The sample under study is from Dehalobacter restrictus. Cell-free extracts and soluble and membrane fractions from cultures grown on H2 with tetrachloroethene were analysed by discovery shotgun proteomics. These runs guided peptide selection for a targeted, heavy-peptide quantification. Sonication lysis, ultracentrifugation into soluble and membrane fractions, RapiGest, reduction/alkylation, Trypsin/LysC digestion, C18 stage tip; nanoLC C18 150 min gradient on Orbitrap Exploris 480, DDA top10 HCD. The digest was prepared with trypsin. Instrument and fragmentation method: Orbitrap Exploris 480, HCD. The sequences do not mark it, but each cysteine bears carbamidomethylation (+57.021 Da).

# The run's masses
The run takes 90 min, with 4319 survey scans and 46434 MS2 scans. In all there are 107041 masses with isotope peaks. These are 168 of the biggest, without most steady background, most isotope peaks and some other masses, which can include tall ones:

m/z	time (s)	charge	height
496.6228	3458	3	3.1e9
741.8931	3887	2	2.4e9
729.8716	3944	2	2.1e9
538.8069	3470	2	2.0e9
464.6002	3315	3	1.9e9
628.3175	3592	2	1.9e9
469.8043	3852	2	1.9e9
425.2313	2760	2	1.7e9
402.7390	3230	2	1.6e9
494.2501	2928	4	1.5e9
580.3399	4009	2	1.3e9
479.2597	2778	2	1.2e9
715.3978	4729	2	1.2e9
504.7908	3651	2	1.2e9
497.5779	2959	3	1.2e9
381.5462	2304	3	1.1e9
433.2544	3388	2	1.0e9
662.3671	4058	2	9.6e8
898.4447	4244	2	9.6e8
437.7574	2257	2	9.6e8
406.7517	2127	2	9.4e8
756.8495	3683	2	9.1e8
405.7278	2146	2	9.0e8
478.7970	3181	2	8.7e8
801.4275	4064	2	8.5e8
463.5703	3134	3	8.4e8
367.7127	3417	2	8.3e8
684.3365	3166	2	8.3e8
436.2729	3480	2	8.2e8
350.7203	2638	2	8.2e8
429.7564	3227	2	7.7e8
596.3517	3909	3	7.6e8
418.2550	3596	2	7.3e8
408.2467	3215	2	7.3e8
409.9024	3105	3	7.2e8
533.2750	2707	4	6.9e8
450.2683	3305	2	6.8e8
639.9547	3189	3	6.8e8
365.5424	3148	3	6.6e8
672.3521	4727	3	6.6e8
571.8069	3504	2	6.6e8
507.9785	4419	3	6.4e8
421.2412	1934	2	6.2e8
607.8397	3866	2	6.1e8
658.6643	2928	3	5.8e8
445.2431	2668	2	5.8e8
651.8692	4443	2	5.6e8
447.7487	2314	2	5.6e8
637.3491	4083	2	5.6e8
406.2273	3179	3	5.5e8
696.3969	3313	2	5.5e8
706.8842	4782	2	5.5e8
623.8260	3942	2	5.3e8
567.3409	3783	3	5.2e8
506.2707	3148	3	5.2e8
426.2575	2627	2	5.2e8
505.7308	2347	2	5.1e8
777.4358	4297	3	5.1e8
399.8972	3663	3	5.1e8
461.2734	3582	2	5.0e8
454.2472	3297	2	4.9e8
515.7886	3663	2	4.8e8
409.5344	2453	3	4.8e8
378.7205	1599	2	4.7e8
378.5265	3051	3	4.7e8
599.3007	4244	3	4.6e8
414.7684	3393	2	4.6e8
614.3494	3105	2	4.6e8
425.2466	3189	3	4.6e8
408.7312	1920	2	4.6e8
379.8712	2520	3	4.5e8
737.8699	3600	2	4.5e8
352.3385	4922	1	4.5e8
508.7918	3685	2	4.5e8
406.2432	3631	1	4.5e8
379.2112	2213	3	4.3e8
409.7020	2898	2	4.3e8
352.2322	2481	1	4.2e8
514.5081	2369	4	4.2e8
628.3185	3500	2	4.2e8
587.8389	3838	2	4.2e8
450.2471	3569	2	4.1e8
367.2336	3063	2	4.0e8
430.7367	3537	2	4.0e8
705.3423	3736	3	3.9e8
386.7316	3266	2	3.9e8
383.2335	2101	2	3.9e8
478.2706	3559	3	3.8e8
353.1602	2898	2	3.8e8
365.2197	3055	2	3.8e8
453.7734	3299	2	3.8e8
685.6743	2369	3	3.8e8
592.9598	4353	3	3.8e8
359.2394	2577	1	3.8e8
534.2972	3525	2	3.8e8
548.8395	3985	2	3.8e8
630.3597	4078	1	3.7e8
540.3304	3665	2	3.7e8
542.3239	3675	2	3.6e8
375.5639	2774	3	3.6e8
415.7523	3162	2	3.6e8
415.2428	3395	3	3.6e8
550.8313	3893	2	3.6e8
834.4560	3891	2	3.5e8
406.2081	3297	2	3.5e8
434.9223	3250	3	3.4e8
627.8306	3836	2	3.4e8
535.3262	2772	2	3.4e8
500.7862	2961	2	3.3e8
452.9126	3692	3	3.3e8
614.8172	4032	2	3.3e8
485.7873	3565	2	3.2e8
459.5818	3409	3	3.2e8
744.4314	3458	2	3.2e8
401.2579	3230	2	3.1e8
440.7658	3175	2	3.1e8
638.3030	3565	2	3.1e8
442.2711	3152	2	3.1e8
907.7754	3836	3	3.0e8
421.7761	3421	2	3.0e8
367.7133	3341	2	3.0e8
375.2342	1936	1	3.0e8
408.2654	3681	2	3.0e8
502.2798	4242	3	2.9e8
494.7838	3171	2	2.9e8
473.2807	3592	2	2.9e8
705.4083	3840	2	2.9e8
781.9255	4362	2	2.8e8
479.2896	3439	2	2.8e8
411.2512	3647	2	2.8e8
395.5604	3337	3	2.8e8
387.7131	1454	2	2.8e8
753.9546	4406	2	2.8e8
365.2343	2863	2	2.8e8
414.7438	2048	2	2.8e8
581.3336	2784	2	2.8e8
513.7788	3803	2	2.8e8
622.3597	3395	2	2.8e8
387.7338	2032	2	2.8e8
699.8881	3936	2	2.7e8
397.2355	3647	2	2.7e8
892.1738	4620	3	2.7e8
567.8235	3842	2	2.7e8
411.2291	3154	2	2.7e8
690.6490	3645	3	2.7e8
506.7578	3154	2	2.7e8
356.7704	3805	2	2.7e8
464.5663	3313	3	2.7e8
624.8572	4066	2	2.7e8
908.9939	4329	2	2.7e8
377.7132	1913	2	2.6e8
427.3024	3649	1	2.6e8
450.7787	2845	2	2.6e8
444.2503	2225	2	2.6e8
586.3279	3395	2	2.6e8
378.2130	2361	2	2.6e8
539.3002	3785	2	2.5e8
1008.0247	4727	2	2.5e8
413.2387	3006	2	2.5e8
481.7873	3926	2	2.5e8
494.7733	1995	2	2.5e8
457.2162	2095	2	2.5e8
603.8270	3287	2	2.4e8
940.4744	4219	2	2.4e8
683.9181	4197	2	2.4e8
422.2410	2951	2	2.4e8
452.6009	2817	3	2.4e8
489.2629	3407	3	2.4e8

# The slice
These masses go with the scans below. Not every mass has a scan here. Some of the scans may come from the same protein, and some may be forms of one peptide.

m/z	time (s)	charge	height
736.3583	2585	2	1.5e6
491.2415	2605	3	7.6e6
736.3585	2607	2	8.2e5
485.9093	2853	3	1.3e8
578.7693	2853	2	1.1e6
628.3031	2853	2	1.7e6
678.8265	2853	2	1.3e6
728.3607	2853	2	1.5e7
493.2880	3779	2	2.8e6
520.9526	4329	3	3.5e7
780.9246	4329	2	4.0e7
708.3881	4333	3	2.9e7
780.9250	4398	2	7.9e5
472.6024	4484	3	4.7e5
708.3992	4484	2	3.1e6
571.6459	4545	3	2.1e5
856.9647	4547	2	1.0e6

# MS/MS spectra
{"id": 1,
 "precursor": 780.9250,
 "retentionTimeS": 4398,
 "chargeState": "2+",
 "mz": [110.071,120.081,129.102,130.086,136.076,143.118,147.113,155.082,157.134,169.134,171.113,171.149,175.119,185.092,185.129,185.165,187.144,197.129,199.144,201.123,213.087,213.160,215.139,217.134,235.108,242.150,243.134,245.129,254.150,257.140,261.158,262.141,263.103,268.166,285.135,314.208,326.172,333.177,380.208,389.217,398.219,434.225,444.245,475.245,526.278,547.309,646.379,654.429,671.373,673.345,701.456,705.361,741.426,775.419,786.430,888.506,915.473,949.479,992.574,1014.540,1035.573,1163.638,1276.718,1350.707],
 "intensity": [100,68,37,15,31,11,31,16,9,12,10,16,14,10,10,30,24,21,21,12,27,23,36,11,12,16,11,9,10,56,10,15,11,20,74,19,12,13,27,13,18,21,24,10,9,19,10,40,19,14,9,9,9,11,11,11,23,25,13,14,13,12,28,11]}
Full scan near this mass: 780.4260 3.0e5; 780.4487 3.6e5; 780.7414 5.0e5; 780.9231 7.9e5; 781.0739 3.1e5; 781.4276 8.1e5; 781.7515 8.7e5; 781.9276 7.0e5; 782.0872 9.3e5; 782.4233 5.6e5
Identified fragments:
| m/z | ion |
|---|---|
| 147.11 | y1 +K |
| 262.14 | y2 +D |
| 333.18 | y3 +A |
| 434.23 | y4 +T |
| 547.31 | y5 +L |
| 646.38 | y6 +V |
| 775.42 | y7 +E |
| 888.51 | y8 +I |
| 1035.57 | y9 +F |
| 1163.64 | y10 +Q |
| 1276.72 | y11 +I |
| 285.14 | b2 +HF |
| 398.22 | b3 +I |
| 526.28 | b4 +Q |
| 673.35 | b5 +F |
| 786.43 | b6 +I |
| 915.47 | b7 +E |
| 1014.54 | b8 +V |
| 129.10 | y1-H2O |
| 130.09 | y1-NH3 |
| 380.21 | b3-H2O |
| 257.14 | a2 |
| 185.17 | internal VL-CO |
| 187.14 | internal LT-CO |
| 197.13 | internal LT-H2O |
| 213.16 | internal VL |
| 215.14 | internal LT |
| 242.15 | internal IQ |
| 243.13 | internal IE |
| 261.16 | internal FI |
| 314.21 | internal VLT |
| 389.22 | internal FIQ |
| 110.07 | immonium H |
| 120.08 | immonium F |
Call: HFIQFIEVLTADK
Reliability: 99%
Next best: none in contention
Source protein: Desulfoferrodoxin (GQ588_04810, A0A857DIH4)

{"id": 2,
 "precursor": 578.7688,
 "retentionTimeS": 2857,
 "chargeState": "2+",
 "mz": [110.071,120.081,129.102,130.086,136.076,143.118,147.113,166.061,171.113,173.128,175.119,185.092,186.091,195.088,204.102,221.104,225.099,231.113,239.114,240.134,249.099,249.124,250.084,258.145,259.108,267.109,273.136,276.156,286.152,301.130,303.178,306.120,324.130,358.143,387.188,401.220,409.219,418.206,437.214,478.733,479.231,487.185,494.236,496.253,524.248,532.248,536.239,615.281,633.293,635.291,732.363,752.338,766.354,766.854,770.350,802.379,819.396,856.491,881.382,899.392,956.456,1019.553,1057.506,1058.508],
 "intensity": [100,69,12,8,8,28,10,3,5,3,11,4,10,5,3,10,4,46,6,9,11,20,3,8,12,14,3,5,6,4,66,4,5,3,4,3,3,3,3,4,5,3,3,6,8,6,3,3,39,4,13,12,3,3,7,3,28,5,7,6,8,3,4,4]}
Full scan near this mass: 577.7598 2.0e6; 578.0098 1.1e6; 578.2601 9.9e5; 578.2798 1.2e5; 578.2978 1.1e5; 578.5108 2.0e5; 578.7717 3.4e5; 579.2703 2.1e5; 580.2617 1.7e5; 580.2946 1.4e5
Identified fragments:
| m/z | ion |
|---|---|
| 147.11 | y1 +K |
| 276.16 | y2 +E |
| 536.24 | y4 +ME |
| 633.29 | y5 +P |
| 770.35 | y6 +H |
| 899.39 | y7 +E |
| 258.15 | b3 +GSI |
| 387.19 | b4 +E |
| 524.25 | b5 +H |
| 752.34 | b7 +PM |
| 881.38 | b8 +E |
| 129.10 | y1-H2O |
| 130.09 | y1-NH3 |
| 615.28 | y5-H2O |
| 240.13 | b3-H2O |
| 496.25 | a5 |
| 358.14 | internal PME |
| 487.19 | internal PMEE |
| 110.07 | immonium H |
Call: GSIEHPMEEK
Reliability: 99%
Next best: none in contention
Source protein: Desulfoferrodoxin (GQ588_04810, A0A857DIH4)

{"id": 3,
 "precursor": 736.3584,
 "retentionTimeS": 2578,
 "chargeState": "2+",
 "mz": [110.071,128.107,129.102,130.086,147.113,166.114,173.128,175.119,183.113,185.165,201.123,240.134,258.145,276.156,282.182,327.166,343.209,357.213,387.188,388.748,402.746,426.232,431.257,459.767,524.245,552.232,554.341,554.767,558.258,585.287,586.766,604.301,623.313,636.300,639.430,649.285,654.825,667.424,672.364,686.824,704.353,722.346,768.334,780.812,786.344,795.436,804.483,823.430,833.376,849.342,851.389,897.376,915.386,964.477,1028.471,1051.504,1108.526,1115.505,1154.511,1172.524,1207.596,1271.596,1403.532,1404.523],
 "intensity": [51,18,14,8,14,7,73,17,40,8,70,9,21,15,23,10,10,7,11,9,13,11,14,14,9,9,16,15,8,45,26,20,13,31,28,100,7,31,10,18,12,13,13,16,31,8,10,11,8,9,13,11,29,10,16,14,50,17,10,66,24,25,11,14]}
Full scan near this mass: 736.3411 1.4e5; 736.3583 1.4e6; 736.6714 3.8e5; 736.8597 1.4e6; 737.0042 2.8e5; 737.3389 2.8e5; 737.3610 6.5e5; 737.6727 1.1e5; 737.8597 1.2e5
Identified fragments:
| m/z | ion |
|---|---|
| 147.11 | y1 +K |
| 276.16 | y2 +E |
| 552.23 | y4 +M[Oxidation]E |
| 649.29 | y5 +P |
| 786.34 | y6 +H |
| 915.39 | y7 +E |
| 1028.47 | y8 +I |
| 1115.51 | y9 +S |
| 558.26 | y9++ |
| 1172.52 | y10 +G |
| 586.77 | y10++ |
| 1271.60 | y11 +V |
| 636.30 | y11++ |
| 686.82 | y12++ +T |
| 201.12 | b2 +VT |
| 357.21 | b4 +VG |
| 823.43 | b8 |
| 129.10 | y1-H2O |
| 130.09 | y1-NH3 |
| 258.15 | y2-H2O |
| 387.19 | y3-H2O |
| 585.29 | y5-CH4SO |
| 722.35 | y6-CH4SO |
| 768.33 | y6-H2O |
| 851.39 | y7-CH4SO |
| 897.38 | y7-H2O |
| 964.48 | y8-CH4SO |
| 1051.50 | y9-CH4SO |
| 1108.53 | y10-CH4SO |
| 1154.51 | y10-H2O |
| 554.77 | y10-CH4SO++ |
| 1207.60 | y11-CH4SO |
| 604.30 | y11-CH4SO++ |
| 654.83 | y12-CH4SO++ |
| 183.11 | b2-H2O |
| 282.18 | b3-H2O |
| 426.23 | b5-H2O |
| 173.13 | a2 |
| 795.44 | a8 |
| 110.07 | immonium H |
Call: VTVGSIEHPM[Oxidation]EEK
Reliability: 99%
Next best: none in contention
Source protein: Desulfoferrodoxin (GQ588_04810, A0A857DIH4)

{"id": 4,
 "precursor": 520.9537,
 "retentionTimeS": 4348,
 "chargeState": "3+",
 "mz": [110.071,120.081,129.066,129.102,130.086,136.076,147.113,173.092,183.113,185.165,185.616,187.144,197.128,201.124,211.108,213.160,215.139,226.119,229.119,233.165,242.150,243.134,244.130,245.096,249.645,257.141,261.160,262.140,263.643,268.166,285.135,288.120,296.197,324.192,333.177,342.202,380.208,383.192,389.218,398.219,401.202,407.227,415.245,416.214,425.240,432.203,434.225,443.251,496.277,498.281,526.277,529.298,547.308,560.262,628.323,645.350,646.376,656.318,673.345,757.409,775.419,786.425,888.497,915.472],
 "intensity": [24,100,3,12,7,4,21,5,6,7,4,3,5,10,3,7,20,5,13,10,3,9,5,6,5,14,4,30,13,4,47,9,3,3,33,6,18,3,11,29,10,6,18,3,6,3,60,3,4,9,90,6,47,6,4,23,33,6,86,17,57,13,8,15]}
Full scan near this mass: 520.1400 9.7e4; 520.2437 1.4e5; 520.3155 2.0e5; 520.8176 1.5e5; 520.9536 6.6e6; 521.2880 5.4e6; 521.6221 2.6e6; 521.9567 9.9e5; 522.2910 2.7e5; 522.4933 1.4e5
The same neutral mass as scan 1, at another charge. The peaks in common include scan 1's y1, y2, y3, y4, y5, y6, y7 and y8.
Identified fragments:
| m/z | ion |
|---|---|
| 147.11 | y1 +K |
| 262.14 | y2 +D |
| 333.18 | y3 +A |
| 434.23 | y4 +T |
| 547.31 | y5 +L |
| 646.38 | y6 +V |
| 775.42 | y7 +E |
| 888.50 | y8 +I |
| 285.14 | b2 +HF |
| 398.22 | b3 +I |
| 526.28 | b4 +Q |
| 263.64 | b4++ |
| 673.35 | b5 +F |
| 786.43 | b6 +I |
| 915.47 | b7 +E |
| 129.10 | y1-H2O |
| 130.09 | y1-NH3 |
| 244.13 | y2-H2O |
| 416.21 | y4-H2O |
| 529.30 | y5-H2O |
| 757.41 | y7-H2O |
| 380.21 | b3-H2O |
| 656.32 | b5-NH3 |
| 257.14 | a2 |
| 498.28 | a4 |
| 645.35 | a5 |
| 173.09 | internal TA |
| 185.17 | internal VL-CO |
| 187.14 | internal LT-CO |
| 197.13 | internal LT-H2O |
| 201.12 | internal EV-CO |
| 211.11 | internal EV-H2O |
| 213.16 | internal VL |
| 215.14 | internal LT |
| 229.12 | internal EV |
| 233.17 | internal FI-CO |
| 242.15 | internal IQ |
| 243.13 | internal IE |
| 261.16 | internal FI |
| 288.12 | internal TAD |
| 324.19 | internal IEV-H2O |
| 342.20 | internal IEV |
| 389.22 | internal FIQ |
| 401.20 | internal LTAD |
| 443.25 | internal EVLT |
| 110.07 | immonium H |
| 120.08 | immonium F |
Call: HFIQFIEVLTADK
Reliability: 99%
Next best: none in contention
Source protein: Desulfoferrodoxin (GQ588_04810, A0A857DIH4)

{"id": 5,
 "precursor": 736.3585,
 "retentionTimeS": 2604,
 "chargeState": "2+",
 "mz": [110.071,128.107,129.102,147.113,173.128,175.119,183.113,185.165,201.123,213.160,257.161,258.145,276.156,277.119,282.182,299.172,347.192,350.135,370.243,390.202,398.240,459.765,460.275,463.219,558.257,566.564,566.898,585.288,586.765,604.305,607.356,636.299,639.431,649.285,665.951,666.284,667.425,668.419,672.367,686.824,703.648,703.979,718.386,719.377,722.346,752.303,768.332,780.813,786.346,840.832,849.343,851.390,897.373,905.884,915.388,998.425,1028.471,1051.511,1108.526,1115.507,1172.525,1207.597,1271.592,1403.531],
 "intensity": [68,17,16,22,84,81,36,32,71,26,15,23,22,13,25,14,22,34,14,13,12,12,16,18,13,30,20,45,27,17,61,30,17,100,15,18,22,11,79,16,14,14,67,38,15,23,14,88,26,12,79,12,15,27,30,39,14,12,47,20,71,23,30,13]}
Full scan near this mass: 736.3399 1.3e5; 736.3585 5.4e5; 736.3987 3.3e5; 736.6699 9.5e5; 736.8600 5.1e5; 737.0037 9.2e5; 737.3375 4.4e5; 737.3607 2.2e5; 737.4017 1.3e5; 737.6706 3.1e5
The same precursor as scan 3 and at about the same time. The peaks in common include scan 3's y8, y9, y9++, y10, y10++, y11, y11++ and y12++.
Identified fragments:
| m/z | ion |
|---|---|
| 147.11 | y1 +K |
| 276.16 | y2 +E |
| 649.29 | y5 +PM[Oxidation]E |
| 786.35 | y6 +H |
| 915.39 | y7 +E |
| 1028.47 | y8 +I |
| 1115.51 | y9 +S |
| 558.26 | y9++ |
| 1172.53 | y10 +G |
| 586.77 | y10++ |
| 1271.59 | y11 +V |
| 636.30 | y11++ |
| 686.82 | y12++ +T |
| 201.12 | b2 +VT |
| 129.10 | y1-H2O |
| 258.15 | y2-H2O |
| 585.29 | y5-CH4SO |
| 722.35 | y6-CH4SO |
| 768.33 | y6-H2O |
| 851.39 | y7-CH4SO |
| 897.37 | y7-H2O |
| 1051.51 | y9-CH4SO |
| 1108.53 | y10-CH4SO |
| 1207.60 | y11-CH4SO |
| 604.31 | y11-CH4SO++ |
| 183.11 | b2-H2O |
| 282.18 | b3-H2O |
| 173.13 | a2 |
| 110.07 | immonium H |
Call: VTVGSIEHPM[Oxidation]EEK
Reliability: 99%
Next best: none in contention
Source protein: Desulfoferrodoxin (GQ588_04810, A0A857DIH4)

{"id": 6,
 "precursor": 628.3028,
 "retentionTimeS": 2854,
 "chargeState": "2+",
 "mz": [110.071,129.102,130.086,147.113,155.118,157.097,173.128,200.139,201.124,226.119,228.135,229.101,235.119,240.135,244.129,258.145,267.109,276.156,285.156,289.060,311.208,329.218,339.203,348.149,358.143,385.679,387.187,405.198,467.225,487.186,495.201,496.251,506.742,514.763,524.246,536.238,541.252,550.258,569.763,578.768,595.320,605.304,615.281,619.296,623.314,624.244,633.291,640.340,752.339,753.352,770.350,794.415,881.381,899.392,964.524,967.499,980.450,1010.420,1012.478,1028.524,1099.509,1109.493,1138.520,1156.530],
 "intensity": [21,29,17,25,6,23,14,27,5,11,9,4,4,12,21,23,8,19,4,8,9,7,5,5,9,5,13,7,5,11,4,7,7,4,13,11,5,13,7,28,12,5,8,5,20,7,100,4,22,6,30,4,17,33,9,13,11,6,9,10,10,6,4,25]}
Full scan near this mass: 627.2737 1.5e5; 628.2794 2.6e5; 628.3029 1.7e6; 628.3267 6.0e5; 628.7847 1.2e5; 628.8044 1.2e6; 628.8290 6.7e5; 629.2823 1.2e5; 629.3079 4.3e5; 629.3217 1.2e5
Against scan 2, the neutral mass is about 99.07 Da heavier. The two peak together, so the shorter may have broken off the longer in the ion source. Recurring here: that scan's y1, y2, y4, y5, y6 and y7. Moved by the same mass: that scan's b5 to 623.31 (b6 here), b8 to 980.45 (b9 here).
Identified fragments:
| m/z | ion |
|---|---|
| 147.11 | y1 +K |
| 276.16 | y2 +E |
| 405.20 | y3 +E |
| 536.24 | y4 +M |
| 633.29 | y5 +P |
| 770.35 | y6 +H |
| 385.68 | y6++ |
| 899.39 | y7 +E |
| 1012.48 | y8 +I |
| 506.74 | y8++ |
| 1099.51 | y9 +S |
| 550.26 | y9++ |
| 1156.53 | y10 +G |
| 578.77 | y10++ |
| 157.10 | b2 +VG |
| 244.13 | b3 +S |
| 623.31 | b6 +IEH |
| 980.45 | b9 +PME |
| 1109.49 | b10 +E |
| 130.09 | y1-NH3 |
| 258.15 | y2-H2O |
| 387.19 | y3-H2O |
| 615.28 | y5-H2O |
| 752.34 | y6-H2O |
| 881.38 | y7-H2O |
| 541.25 | y9-H2O++ |
| 1138.52 | y10-H2O |
| 569.76 | y10-H2O++ |
| 226.12 | b3-H2O |
| 339.20 | b4-H2O |
| 605.30 | b6-H2O |
| 129.10 | a2 |
| 595.32 | a6 |
| 619.30 | parent-H2O++ |
| 173.13 | internal SI-CO |
| 201.12 | internal SI |
| 229.10 | internal PM |
| 235.12 | internal HP |
| 267.11 | internal EH |
| 358.14 | internal PME |
| 467.23 | internal SIEH |
| 487.19 | internal PMEE |
| 495.20 | internal EHPM |
| 110.07 | immonium H |
Call: VGSIEHPMEEK
Reliability: 99%
Next best: none in contention
Source protein: Desulfoferrodoxin (GQ588_04810, A0A857DIH4)

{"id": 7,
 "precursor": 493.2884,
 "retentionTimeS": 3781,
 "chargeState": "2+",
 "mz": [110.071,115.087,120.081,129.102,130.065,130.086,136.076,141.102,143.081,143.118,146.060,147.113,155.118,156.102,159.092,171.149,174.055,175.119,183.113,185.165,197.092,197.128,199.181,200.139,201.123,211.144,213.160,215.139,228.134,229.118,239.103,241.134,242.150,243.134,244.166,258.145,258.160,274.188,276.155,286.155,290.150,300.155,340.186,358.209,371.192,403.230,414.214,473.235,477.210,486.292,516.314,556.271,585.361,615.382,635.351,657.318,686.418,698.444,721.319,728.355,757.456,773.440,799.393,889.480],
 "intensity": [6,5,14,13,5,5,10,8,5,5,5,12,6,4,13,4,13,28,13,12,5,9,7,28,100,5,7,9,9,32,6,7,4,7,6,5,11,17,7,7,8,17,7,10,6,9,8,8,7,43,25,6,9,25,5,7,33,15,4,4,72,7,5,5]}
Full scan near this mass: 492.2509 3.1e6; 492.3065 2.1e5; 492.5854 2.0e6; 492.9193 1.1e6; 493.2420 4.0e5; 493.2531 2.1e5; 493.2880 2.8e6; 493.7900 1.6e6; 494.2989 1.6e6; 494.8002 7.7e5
Identified fragments:
| m/z | ion |
|---|---|
| 175.12 | y1 +R |
| 274.19 | y2 +V |
| 403.23 | y3 +E |
| 516.31 | y4 +L |
| 615.38 | y5 +V |
| 686.42 | y6 +A |
| 757.46 | y7 +A |
| 229.12 | b2 +DI |
| 300.16 | b3 +A |
| 371.19 | b4 +A |
| 201.12 | a2 |
| 115.09 | internal AA-CO |
| 143.08 | internal AA |
| 185.17 | internal VL-CO |
| 213.16 | internal VL |
| 215.14 | internal LE-CO |
| 242.15 | internal AAV |
| 243.13 | internal LE |
Call: DIAAVLEVR
Reliability: 99%
Next best: none in contention
Source protein: Desulfoferrodoxin (GQ588_04810, A0A857DIH4)

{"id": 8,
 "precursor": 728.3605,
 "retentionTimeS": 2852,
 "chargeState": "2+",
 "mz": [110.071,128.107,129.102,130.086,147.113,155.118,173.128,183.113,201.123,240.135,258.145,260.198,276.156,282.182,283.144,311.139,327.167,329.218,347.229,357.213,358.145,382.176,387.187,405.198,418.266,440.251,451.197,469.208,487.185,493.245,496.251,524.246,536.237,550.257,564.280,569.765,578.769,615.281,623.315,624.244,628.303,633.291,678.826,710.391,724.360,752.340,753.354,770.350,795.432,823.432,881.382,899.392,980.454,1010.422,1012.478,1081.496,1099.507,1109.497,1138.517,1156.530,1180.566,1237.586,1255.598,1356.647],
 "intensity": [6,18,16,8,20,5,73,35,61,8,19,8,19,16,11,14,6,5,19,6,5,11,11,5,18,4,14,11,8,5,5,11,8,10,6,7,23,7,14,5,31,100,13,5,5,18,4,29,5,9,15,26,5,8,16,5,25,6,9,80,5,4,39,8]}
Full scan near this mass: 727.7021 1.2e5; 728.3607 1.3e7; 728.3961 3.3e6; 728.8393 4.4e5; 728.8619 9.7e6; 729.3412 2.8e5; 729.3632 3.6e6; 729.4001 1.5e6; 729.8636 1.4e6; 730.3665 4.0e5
Compared with scan 3, this peptide measures about 16.00 Da lighter. Shared peaks include that scan's b2, b4, b8, y1 and y2. Moved by the same mass: scan 3's y4 to 536.24, y5 to 633.29, y6 to 770.35, y7 to 899.39, y8 to 1012.48.
Identified fragments:
| m/z | ion |
|---|---|
| 147.11 | y1 +K |
| 276.16 | y2 +E |
| 405.20 | y3 +E |
| 536.24 | y4 +M |
| 633.29 | y5 +P |
| 770.35 | y6 +H |
| 899.39 | y7 +E |
| 1012.48 | y8 +I |
| 1099.51 | y9 +S |
| 550.26 | y9++ |
| 1156.53 | y10 +G |
| 578.77 | y10++ |
| 1255.60 | y11 +V |
| 628.30 | y11++ |
| 1356.65 | y12 +T |
| 678.83 | y12++ |
| 201.12 | b2 +VT |
| 357.21 | b4 +VG |
| 823.43 | b8 |
| 1180.57 | b11 +PME |
| 129.10 | y1-H2O |
| 130.09 | y1-NH3 |
| 258.15 | y2-H2O |
| 387.19 | y3-H2O |
| 615.28 | y5-H2O |
| 752.34 | y6-H2O |
| 881.38 | y7-H2O |
| 1081.50 | y9-H2O |
| 1138.52 | y10-H2O |
| 569.77 | y10-H2O++ |
| 1237.59 | y11-H2O |
| 183.11 | b2-H2O |
| 282.18 | b3-H2O |
| 173.13 | a2 |
| 329.22 | a4 |
| 795.43 | a8 |
| 358.15 | internal PME |
| 487.19 | internal PMEE |
| 110.07 | immonium H |
Call: VTVGSIEHPMEEK
Reliability: 99%
Next best: none in contention
Source protein: Desulfoferrodoxin (GQ588_04810, A0A857DIH4)

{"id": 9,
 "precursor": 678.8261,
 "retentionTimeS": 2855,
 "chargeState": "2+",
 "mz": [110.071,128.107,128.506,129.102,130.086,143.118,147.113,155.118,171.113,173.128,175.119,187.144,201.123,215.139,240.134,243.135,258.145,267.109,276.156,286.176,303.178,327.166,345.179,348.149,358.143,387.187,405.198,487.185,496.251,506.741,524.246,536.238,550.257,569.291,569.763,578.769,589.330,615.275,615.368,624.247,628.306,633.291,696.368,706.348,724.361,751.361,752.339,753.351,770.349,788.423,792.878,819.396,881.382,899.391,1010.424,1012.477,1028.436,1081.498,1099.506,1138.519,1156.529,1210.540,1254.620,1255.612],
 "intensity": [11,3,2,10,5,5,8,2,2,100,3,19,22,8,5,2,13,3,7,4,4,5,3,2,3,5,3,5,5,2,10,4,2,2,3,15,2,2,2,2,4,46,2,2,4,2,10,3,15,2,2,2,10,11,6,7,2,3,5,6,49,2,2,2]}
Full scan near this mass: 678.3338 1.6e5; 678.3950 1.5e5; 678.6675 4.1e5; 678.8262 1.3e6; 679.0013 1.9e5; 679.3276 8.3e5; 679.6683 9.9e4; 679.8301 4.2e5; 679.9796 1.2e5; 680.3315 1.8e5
Relative to scan 8, the neutral mass is about 99.07 Da lighter. The two peak together, so the shorter may have broken off the longer in the ion source. Shared peaks include scan 8's y6, y7, y8, y9, y9++, y10, y10++ and y11++. Moved by the same mass: that scan's b4 to 258.15 (b3 here), b8 to 724.36 (b7 here), b11 to 1081.50 (b10 here).
Identified fragments:
| m/z | ion |
|---|---|
| 147.11 | y1 +K |
| 276.16 | y2 +E |
| 405.20 | y3 +E |
| 536.24 | y4 +M |
| 633.29 | y5 +P |
| 770.35 | y6 +H |
| 899.39 | y7 +E |
| 1012.48 | y8 +I |
| 506.74 | y8++ |
| 1099.51 | y9 +S |
| 550.26 | y9++ |
| 1156.53 | y10 +G |
| 578.77 | y10++ |
| 628.31 | y11++ +V |
| 201.12 | b2 +TV |
| 258.15 | b3 +G |
| 345.18 | b4 +S |
| 724.36 | b7 +IEH |
| 1081.50 | b10 +PME |
| 1210.54 | b11 +E |
| 129.10 | y1-H2O |
| 130.09 | y1-NH3 |
| 387.19 | y3-H2O |
| 615.28 | y5-H2O |
| 752.34 | y6-H2O |
| 881.38 | y7-H2O |
| 1138.52 | y10-H2O |
| 569.76 | y10-H2O++ |
| 240.13 | b3-H2O |
| 327.17 | b4-H2O |
| 569.29 | b6-H2O |
| 706.35 | b7-H2O |
| 173.13 | a2 |
| 696.37 | a7 |
| 215.14 | internal IE-CO |
| 243.14 | internal IE |
| 267.11 | internal EH |
| 358.14 | internal PME |
| 487.19 | internal PMEE |
| 110.07 | immonium H |
Call: TVGSIEHPMEEK
Reliability: 99%
Next best: none in contention
Source protein: Desulfoferrodoxin (GQ588_04810, A0A857DIH4)

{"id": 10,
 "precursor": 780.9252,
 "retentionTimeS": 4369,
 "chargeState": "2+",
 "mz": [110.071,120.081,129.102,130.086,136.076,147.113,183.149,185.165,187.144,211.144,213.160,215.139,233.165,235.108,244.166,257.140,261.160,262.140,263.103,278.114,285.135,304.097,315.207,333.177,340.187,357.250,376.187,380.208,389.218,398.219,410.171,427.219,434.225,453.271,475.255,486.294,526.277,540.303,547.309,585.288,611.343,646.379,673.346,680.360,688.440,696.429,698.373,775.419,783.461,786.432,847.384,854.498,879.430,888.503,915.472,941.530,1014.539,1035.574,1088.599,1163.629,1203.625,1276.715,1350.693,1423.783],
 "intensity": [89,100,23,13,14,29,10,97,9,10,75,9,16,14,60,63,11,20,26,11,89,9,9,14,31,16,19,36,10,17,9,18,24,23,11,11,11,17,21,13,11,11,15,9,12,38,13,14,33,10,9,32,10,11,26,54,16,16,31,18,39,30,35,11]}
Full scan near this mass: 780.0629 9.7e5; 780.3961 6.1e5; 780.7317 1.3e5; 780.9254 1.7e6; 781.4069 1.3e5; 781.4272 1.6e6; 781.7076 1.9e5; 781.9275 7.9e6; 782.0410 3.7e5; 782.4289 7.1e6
The same precursor as scan 1 and at about the same time. The peaks in common include scan 1's y4, y5, y6, y7, y8, y9, y10 and y11.
Identified fragments:
| m/z | ion |
|---|---|
| 147.11 | y1 +K |
| 262.14 | y2 +D |
| 333.18 | y3 +A |
| 434.23 | y4 +T |
| 547.31 | y5 +L |
| 646.38 | y6 +V |
| 775.42 | y7 +E |
| 888.50 | y8 +I |
| 1035.57 | y9 +F |
| 1163.63 | y10 +Q |
| 1276.72 | y11 +I |
| 1423.78 | y12 +F |
| 285.14 | b2 +HF |
| 398.22 | b3 +I |
| 526.28 | b4 +Q |
| 673.35 | b5 +F |
| 786.43 | b6 +I |
| 915.47 | b7 +E |
| 1014.54 | b8 +V |
| 129.10 | y1-H2O |
| 130.09 | y1-NH3 |
| 380.21 | b3-H2O |
| 257.14 | a2 |
| 185.17 | internal VL-CO |
| 187.14 | internal LT-CO |
| 213.16 | internal VL |
| 215.14 | internal LT |
| 233.17 | internal FI-CO |
| 261.16 | internal FI |
| 389.22 | internal FIQ |
| 110.07 | immonium H |
| 120.08 | immonium F |
Call: HFIQFIEVLTADK
Reliability: 99%
Next best: none in contention
Source protein: Desulfoferrodoxin (GQ588_04810, A0A857DIH4)

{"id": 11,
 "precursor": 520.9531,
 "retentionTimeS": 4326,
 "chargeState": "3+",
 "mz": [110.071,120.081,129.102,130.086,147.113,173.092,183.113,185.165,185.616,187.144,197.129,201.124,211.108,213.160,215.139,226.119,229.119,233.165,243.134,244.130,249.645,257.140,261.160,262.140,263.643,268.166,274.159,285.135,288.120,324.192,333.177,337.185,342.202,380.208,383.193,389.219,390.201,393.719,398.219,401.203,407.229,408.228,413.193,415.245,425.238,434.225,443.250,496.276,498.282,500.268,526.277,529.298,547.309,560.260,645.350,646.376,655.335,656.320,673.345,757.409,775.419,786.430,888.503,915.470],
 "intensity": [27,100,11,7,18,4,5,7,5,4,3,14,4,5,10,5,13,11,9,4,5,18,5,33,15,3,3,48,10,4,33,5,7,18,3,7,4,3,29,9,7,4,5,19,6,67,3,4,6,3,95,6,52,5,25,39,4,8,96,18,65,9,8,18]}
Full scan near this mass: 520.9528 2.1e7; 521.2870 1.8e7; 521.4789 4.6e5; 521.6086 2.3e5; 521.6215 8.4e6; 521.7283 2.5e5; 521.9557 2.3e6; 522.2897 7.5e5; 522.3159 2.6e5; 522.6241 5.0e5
The same neutral mass as scan 10, at another charge. The peaks in common include scan 10's y1, y2, y3, y4, y5, y6, y7 and y8.
Identified fragments:
| m/z | ion |
|---|---|
| 147.11 | y1 +K |
| 262.14 | y2 +D |
| 333.18 | y3 +A |
| 434.23 | y4 +T |
| 547.31 | y5 +L |
| 274.16 | y5++ |
| 646.38 | y6 +V |
| 775.42 | y7 +E |
| 888.50 | y8 +I |
| 285.14 | b2 +HF |
| 398.22 | b3 +I |
| 526.28 | b4 +Q |
| 263.64 | b4++ |
| 673.35 | b5 +F |
| 786.43 | b6 +I |
| 393.72 | b6++ |
| 915.47 | b7 +E |
| 129.10 | y1-H2O |
| 130.09 | y1-NH3 |
| 244.13 | y2-H2O |
| 529.30 | y5-H2O |
| 757.41 | y7-H2O |
| 380.21 | b3-H2O |
| 655.34 | b5-H2O |
| 656.32 | b5-NH3 |
| 257.14 | a2 |
| 498.28 | a4 |
| 645.35 | a5 |
| 173.09 | internal TA |
| 185.17 | internal VL-CO |
| 187.14 | internal LT-CO |
| 197.13 | internal LT-H2O |
| 201.12 | internal EV-CO |
| 211.11 | internal EV-H2O |
| 213.16 | internal VL |
| 215.14 | internal LT |
| 229.12 | internal EV |
| 233.17 | internal FI-CO |
| 243.13 | internal IE |
| 261.16 | internal FI |
| 288.12 | internal TAD |
| 324.19 | internal IEV-H2O |
| 342.20 | internal IEV |
| 389.22 | internal FIQ |
| 390.20 | internal FIE |
| 401.20 | internal LTAD |
| 443.25 | internal EVLT |
| 110.07 | immonium H |
| 120.08 | immonium F |
Call: HFIQFIEVLTADK
Reliability: 99%
Next best: none in contention
Source protein: Desulfoferrodoxin (GQ588_04810, A0A857DIH4)

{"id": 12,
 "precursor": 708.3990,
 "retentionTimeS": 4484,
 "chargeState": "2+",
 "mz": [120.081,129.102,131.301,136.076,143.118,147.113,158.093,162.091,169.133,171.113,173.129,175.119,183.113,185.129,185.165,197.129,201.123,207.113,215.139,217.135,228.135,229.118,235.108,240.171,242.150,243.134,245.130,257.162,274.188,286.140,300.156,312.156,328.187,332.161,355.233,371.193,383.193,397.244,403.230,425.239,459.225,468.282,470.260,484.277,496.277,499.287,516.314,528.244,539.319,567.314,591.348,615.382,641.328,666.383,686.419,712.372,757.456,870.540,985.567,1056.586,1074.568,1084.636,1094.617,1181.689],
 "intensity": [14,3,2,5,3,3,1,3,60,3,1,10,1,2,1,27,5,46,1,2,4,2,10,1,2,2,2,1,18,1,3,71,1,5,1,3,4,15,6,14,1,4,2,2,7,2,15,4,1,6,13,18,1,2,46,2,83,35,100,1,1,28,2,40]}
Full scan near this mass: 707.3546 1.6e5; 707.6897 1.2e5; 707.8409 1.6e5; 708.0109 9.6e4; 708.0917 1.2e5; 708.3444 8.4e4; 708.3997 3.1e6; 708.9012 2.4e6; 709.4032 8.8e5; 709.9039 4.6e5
Relative to scan 7, the neutral mass is about 430.22 Da heavier. Recurring here: scan 7's y1, y2, y3, y4, y5, y6 and y7.
Identified fragments:
| m/z | ion |
|---|---|
| 175.12 | y1 +R |
| 274.19 | y2 +V |
| 403.23 | y3 +E |
| 516.31 | y4 +L |
| 615.38 | y5 +V |
| 686.42 | y6 +A |
| 757.46 | y7 +A |
| 870.54 | y8 +I |
| 985.57 | y9 +D |
| 1084.64 | y10 +V |
| 1181.69 | y11 +P |
| 591.35 | y11++ |
| 235.11 | b2 +SF |
| 332.16 | b3 +P |
| 158.09 | y1-NH3 |
| 257.16 | y2-NH3 |
| 499.29 | y4-NH3 |
| 484.28 | y9-H2O++ |
| 528.24 | b5-H2O |
| 641.33 | b6-H2O |
| 712.37 | b7-H2O |
| 207.11 | a2 |
| 143.12 | internal AV-CO |
| 169.13 | internal PV-CO |
| 171.11 | internal AV |
| 185.13 | internal IA |
| 197.13 | internal PV |
| 201.12 | internal DI-CO |
| 215.14 | internal LE-CO |
| 217.14 | internal FP-CO |
| 229.12 | internal DI |
| 242.15 | internal AAV |
| 243.13 | internal LE |
| 245.13 | internal FP |
| 300.16 | internal DIA |
| 312.16 | internal PVD |
| 328.19 | internal VDI |
| 355.23 | internal IAAV |
| 371.19 | internal DIAA |
| 425.24 | internal PVDI |
| 459.23 | internal FPVD |
| 496.28 | internal PVDIA |
| 567.31 | internal PVDIAA |
| 120.08 | immonium F |
Call: SFPVDIAAVLEVR
Reliability: 99%
Next best: none in contention
Source protein: Desulfoferrodoxin (GQ588_04810, A0A857DIH4)

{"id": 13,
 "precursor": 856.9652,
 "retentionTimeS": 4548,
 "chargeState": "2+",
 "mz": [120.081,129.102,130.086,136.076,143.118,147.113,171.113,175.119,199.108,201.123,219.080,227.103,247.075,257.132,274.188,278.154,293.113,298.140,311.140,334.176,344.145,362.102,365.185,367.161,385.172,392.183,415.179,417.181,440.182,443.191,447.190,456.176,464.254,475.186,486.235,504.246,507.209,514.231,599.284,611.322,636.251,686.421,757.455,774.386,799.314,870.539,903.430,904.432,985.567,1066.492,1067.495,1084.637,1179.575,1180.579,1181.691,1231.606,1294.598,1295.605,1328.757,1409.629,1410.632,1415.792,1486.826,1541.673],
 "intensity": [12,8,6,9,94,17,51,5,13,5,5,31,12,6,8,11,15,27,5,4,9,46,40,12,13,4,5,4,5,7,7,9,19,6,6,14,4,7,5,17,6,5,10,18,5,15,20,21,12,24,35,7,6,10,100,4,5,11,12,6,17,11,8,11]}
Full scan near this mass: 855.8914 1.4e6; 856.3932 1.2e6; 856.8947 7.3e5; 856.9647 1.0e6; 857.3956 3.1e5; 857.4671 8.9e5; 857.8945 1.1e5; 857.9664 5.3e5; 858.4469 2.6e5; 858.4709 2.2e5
Against scan 12, the neutral mass is about 297.13 Da heavier. Shared peaks include that scan's y1, y2, y6, y7, y8, y9, y10 and y11.
Identified fragments:
| m/z | ion |
|---|---|
| 175.12 | y1 +R |
| 274.19 | y2 +V |
| 686.42 | y6 |
| 757.46 | y7 +A |
| 870.54 | y8 +I |
| 985.57 | y9 +D |
| 1084.64 | y10 +V |
| 1181.69 | y11 +P |
| 1328.76 | y12 +F |
| 1415.79 | y13 +S |
| 1486.83 | y14 +A |
| 227.10 | b2 +PE |
| 298.14 | b3 +A |
| 385.17 | b4 +S |
| 367.16 | b4-H2O |
| 514.23 | b5-H2O |
| 199.11 | a2 |
| 120.08 | immonium F |
Call: PEASFPVDIAAVLEVR
Reliability: 99%
Next best: none in contention
Source protein: Desulfoferrodoxin (GQ588_04810, A0A857DIH4)

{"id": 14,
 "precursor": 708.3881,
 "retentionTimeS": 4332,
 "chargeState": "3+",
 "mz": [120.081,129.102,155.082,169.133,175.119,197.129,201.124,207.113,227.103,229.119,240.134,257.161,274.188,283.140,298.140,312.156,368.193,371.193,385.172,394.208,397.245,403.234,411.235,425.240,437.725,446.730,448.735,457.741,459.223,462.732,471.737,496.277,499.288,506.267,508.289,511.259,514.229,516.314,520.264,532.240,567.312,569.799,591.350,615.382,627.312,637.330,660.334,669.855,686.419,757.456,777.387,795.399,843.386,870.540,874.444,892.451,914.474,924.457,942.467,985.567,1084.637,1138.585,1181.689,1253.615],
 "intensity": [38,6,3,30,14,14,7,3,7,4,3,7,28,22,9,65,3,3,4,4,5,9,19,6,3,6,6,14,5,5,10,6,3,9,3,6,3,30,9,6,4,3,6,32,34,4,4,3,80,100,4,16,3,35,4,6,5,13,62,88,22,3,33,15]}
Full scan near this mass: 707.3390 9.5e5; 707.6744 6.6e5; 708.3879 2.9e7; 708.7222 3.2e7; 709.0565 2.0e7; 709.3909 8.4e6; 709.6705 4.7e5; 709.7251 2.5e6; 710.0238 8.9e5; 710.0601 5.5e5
Compared with scan 13, this peptide measures about 410.23 Da heavier. The peaks in common include scan 13's y1, y2, y6, y7, y8, y9, y10 and y11. Shifted by that mass: scan 13's b2 to 637.33 (b6 here), b4 to 795.40 (b8 here).
Identified fragments:
| m/z | ion |
|---|---|
| 175.12 | y1 +R |
| 274.19 | y2 +V |
| 403.23 | y3 +E |
| 516.31 | y4 +L |
| 615.38 | y5 +V |
| 686.42 | y6 +A |
| 757.46 | y7 +A |
| 870.54 | y8 +I |
| 985.57 | y9 +D |
| 1084.64 | y10 +V |
| 1181.69 | y11 +P |
| 591.35 | y11++ |
| 155.08 | b2 +PG |
| 283.14 | b3 +Q |
| 411.24 | b4 +K |
| 508.29 | b5 +P |
| 637.33 | b6 +E |
| 795.40 | b8 +AS |
| 942.47 | b9 +F |
| 471.74 | b9++ |
| 520.26 | b10++ +P |
| 1138.59 | b11 +V |
| 569.80 | b11++ |
| 1253.62 | b12 +D |
| 627.31 | b12++ |
| 257.16 | y2-NH3 |
| 499.29 | y4-NH3 |
| 394.21 | b4-NH3 |
| 777.39 | b8-H2O |
| 924.46 | b9-H2O |
| 462.73 | b9-H2O++ |
| 511.26 | b10-H2O++ |
| 914.47 | a9 |
| 169.13 | internal PV-CO |
| 197.13 | internal PV |
| 201.12 | internal DI-CO |
| 227.10 | internal PE |
| 229.12 | internal DI |
| 298.14 | internal PEA |
| 312.16 | internal PVD |
| 371.19 | internal DIAA |
| 385.17 | internal PEAS |
| 425.24 | internal PVDI |
| 459.22 | internal FPVD |
| 496.28 | internal PVDIA |
| 532.24 | internal PEASF |
| 567.31 | internal PVDIAA |
| 120.08 | immonium F |
Call: PGQKPEASFPVDIAAVLEVR
Reliability: 99%
Next best: none in contention
Source protein: Desulfoferrodoxin (GQ588_04810, A0A857DIH4)

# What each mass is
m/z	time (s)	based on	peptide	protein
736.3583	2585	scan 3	VTVGSIEHPM[Oxidation]EEK	Desulfoferrodoxin (A0A857DIH4)
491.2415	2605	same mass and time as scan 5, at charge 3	VTVGSIEHPM[Oxidation]EEK	Desulfoferrodoxin (A0A857DIH4)
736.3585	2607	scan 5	VTVGSIEHPM[Oxidation]EEK	Desulfoferrodoxin (A0A857DIH4)
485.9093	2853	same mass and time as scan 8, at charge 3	VTVGSIEHPMEEK	Desulfoferrodoxin (A0A857DIH4)
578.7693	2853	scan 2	GSIEHPMEEK	Desulfoferrodoxin (A0A857DIH4)
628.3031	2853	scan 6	VGSIEHPMEEK	Desulfoferrodoxin (A0A857DIH4)
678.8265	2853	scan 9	TVGSIEHPMEEK	Desulfoferrodoxin (A0A857DIH4)
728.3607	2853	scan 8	VTVGSIEHPMEEK	Desulfoferrodoxin (A0A857DIH4)
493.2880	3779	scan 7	DIAAVLEVR	Desulfoferrodoxin (A0A857DIH4)
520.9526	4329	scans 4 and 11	HFIQFIEVLTADK	Desulfoferrodoxin (A0A857DIH4)
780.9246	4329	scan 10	HFIQFIEVLTADK	Desulfoferrodoxin (A0A857DIH4)
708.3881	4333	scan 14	PGQKPEASFPVDIAAVLEVR	Desulfoferrodoxin (A0A857DIH4)
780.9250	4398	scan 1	HFIQFIEVLTADK	Desulfoferrodoxin (A0A857DIH4)
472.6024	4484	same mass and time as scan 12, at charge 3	SFPVDIAAVLEVR	Desulfoferrodoxin (A0A857DIH4)
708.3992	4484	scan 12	SFPVDIAAVLEVR	Desulfoferrodoxin (A0A857DIH4)
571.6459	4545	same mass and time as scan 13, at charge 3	PEASFPVDIAAVLEVR	Desulfoferrodoxin (A0A857DIH4)
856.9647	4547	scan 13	PEASFPVDIAAVLEVR	Desulfoferrodoxin (A0A857DIH4)

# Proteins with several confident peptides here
- Scans 1, 2, 3, 4, 5, 6, 7, 8, 9, 10, 11, 12, 13 and 14: 9 peptides of Desulfoferrodoxin (GQ588_04810, A0A857DIH4). These scans cover residues 62-87 and 95-114 of its 126 residues.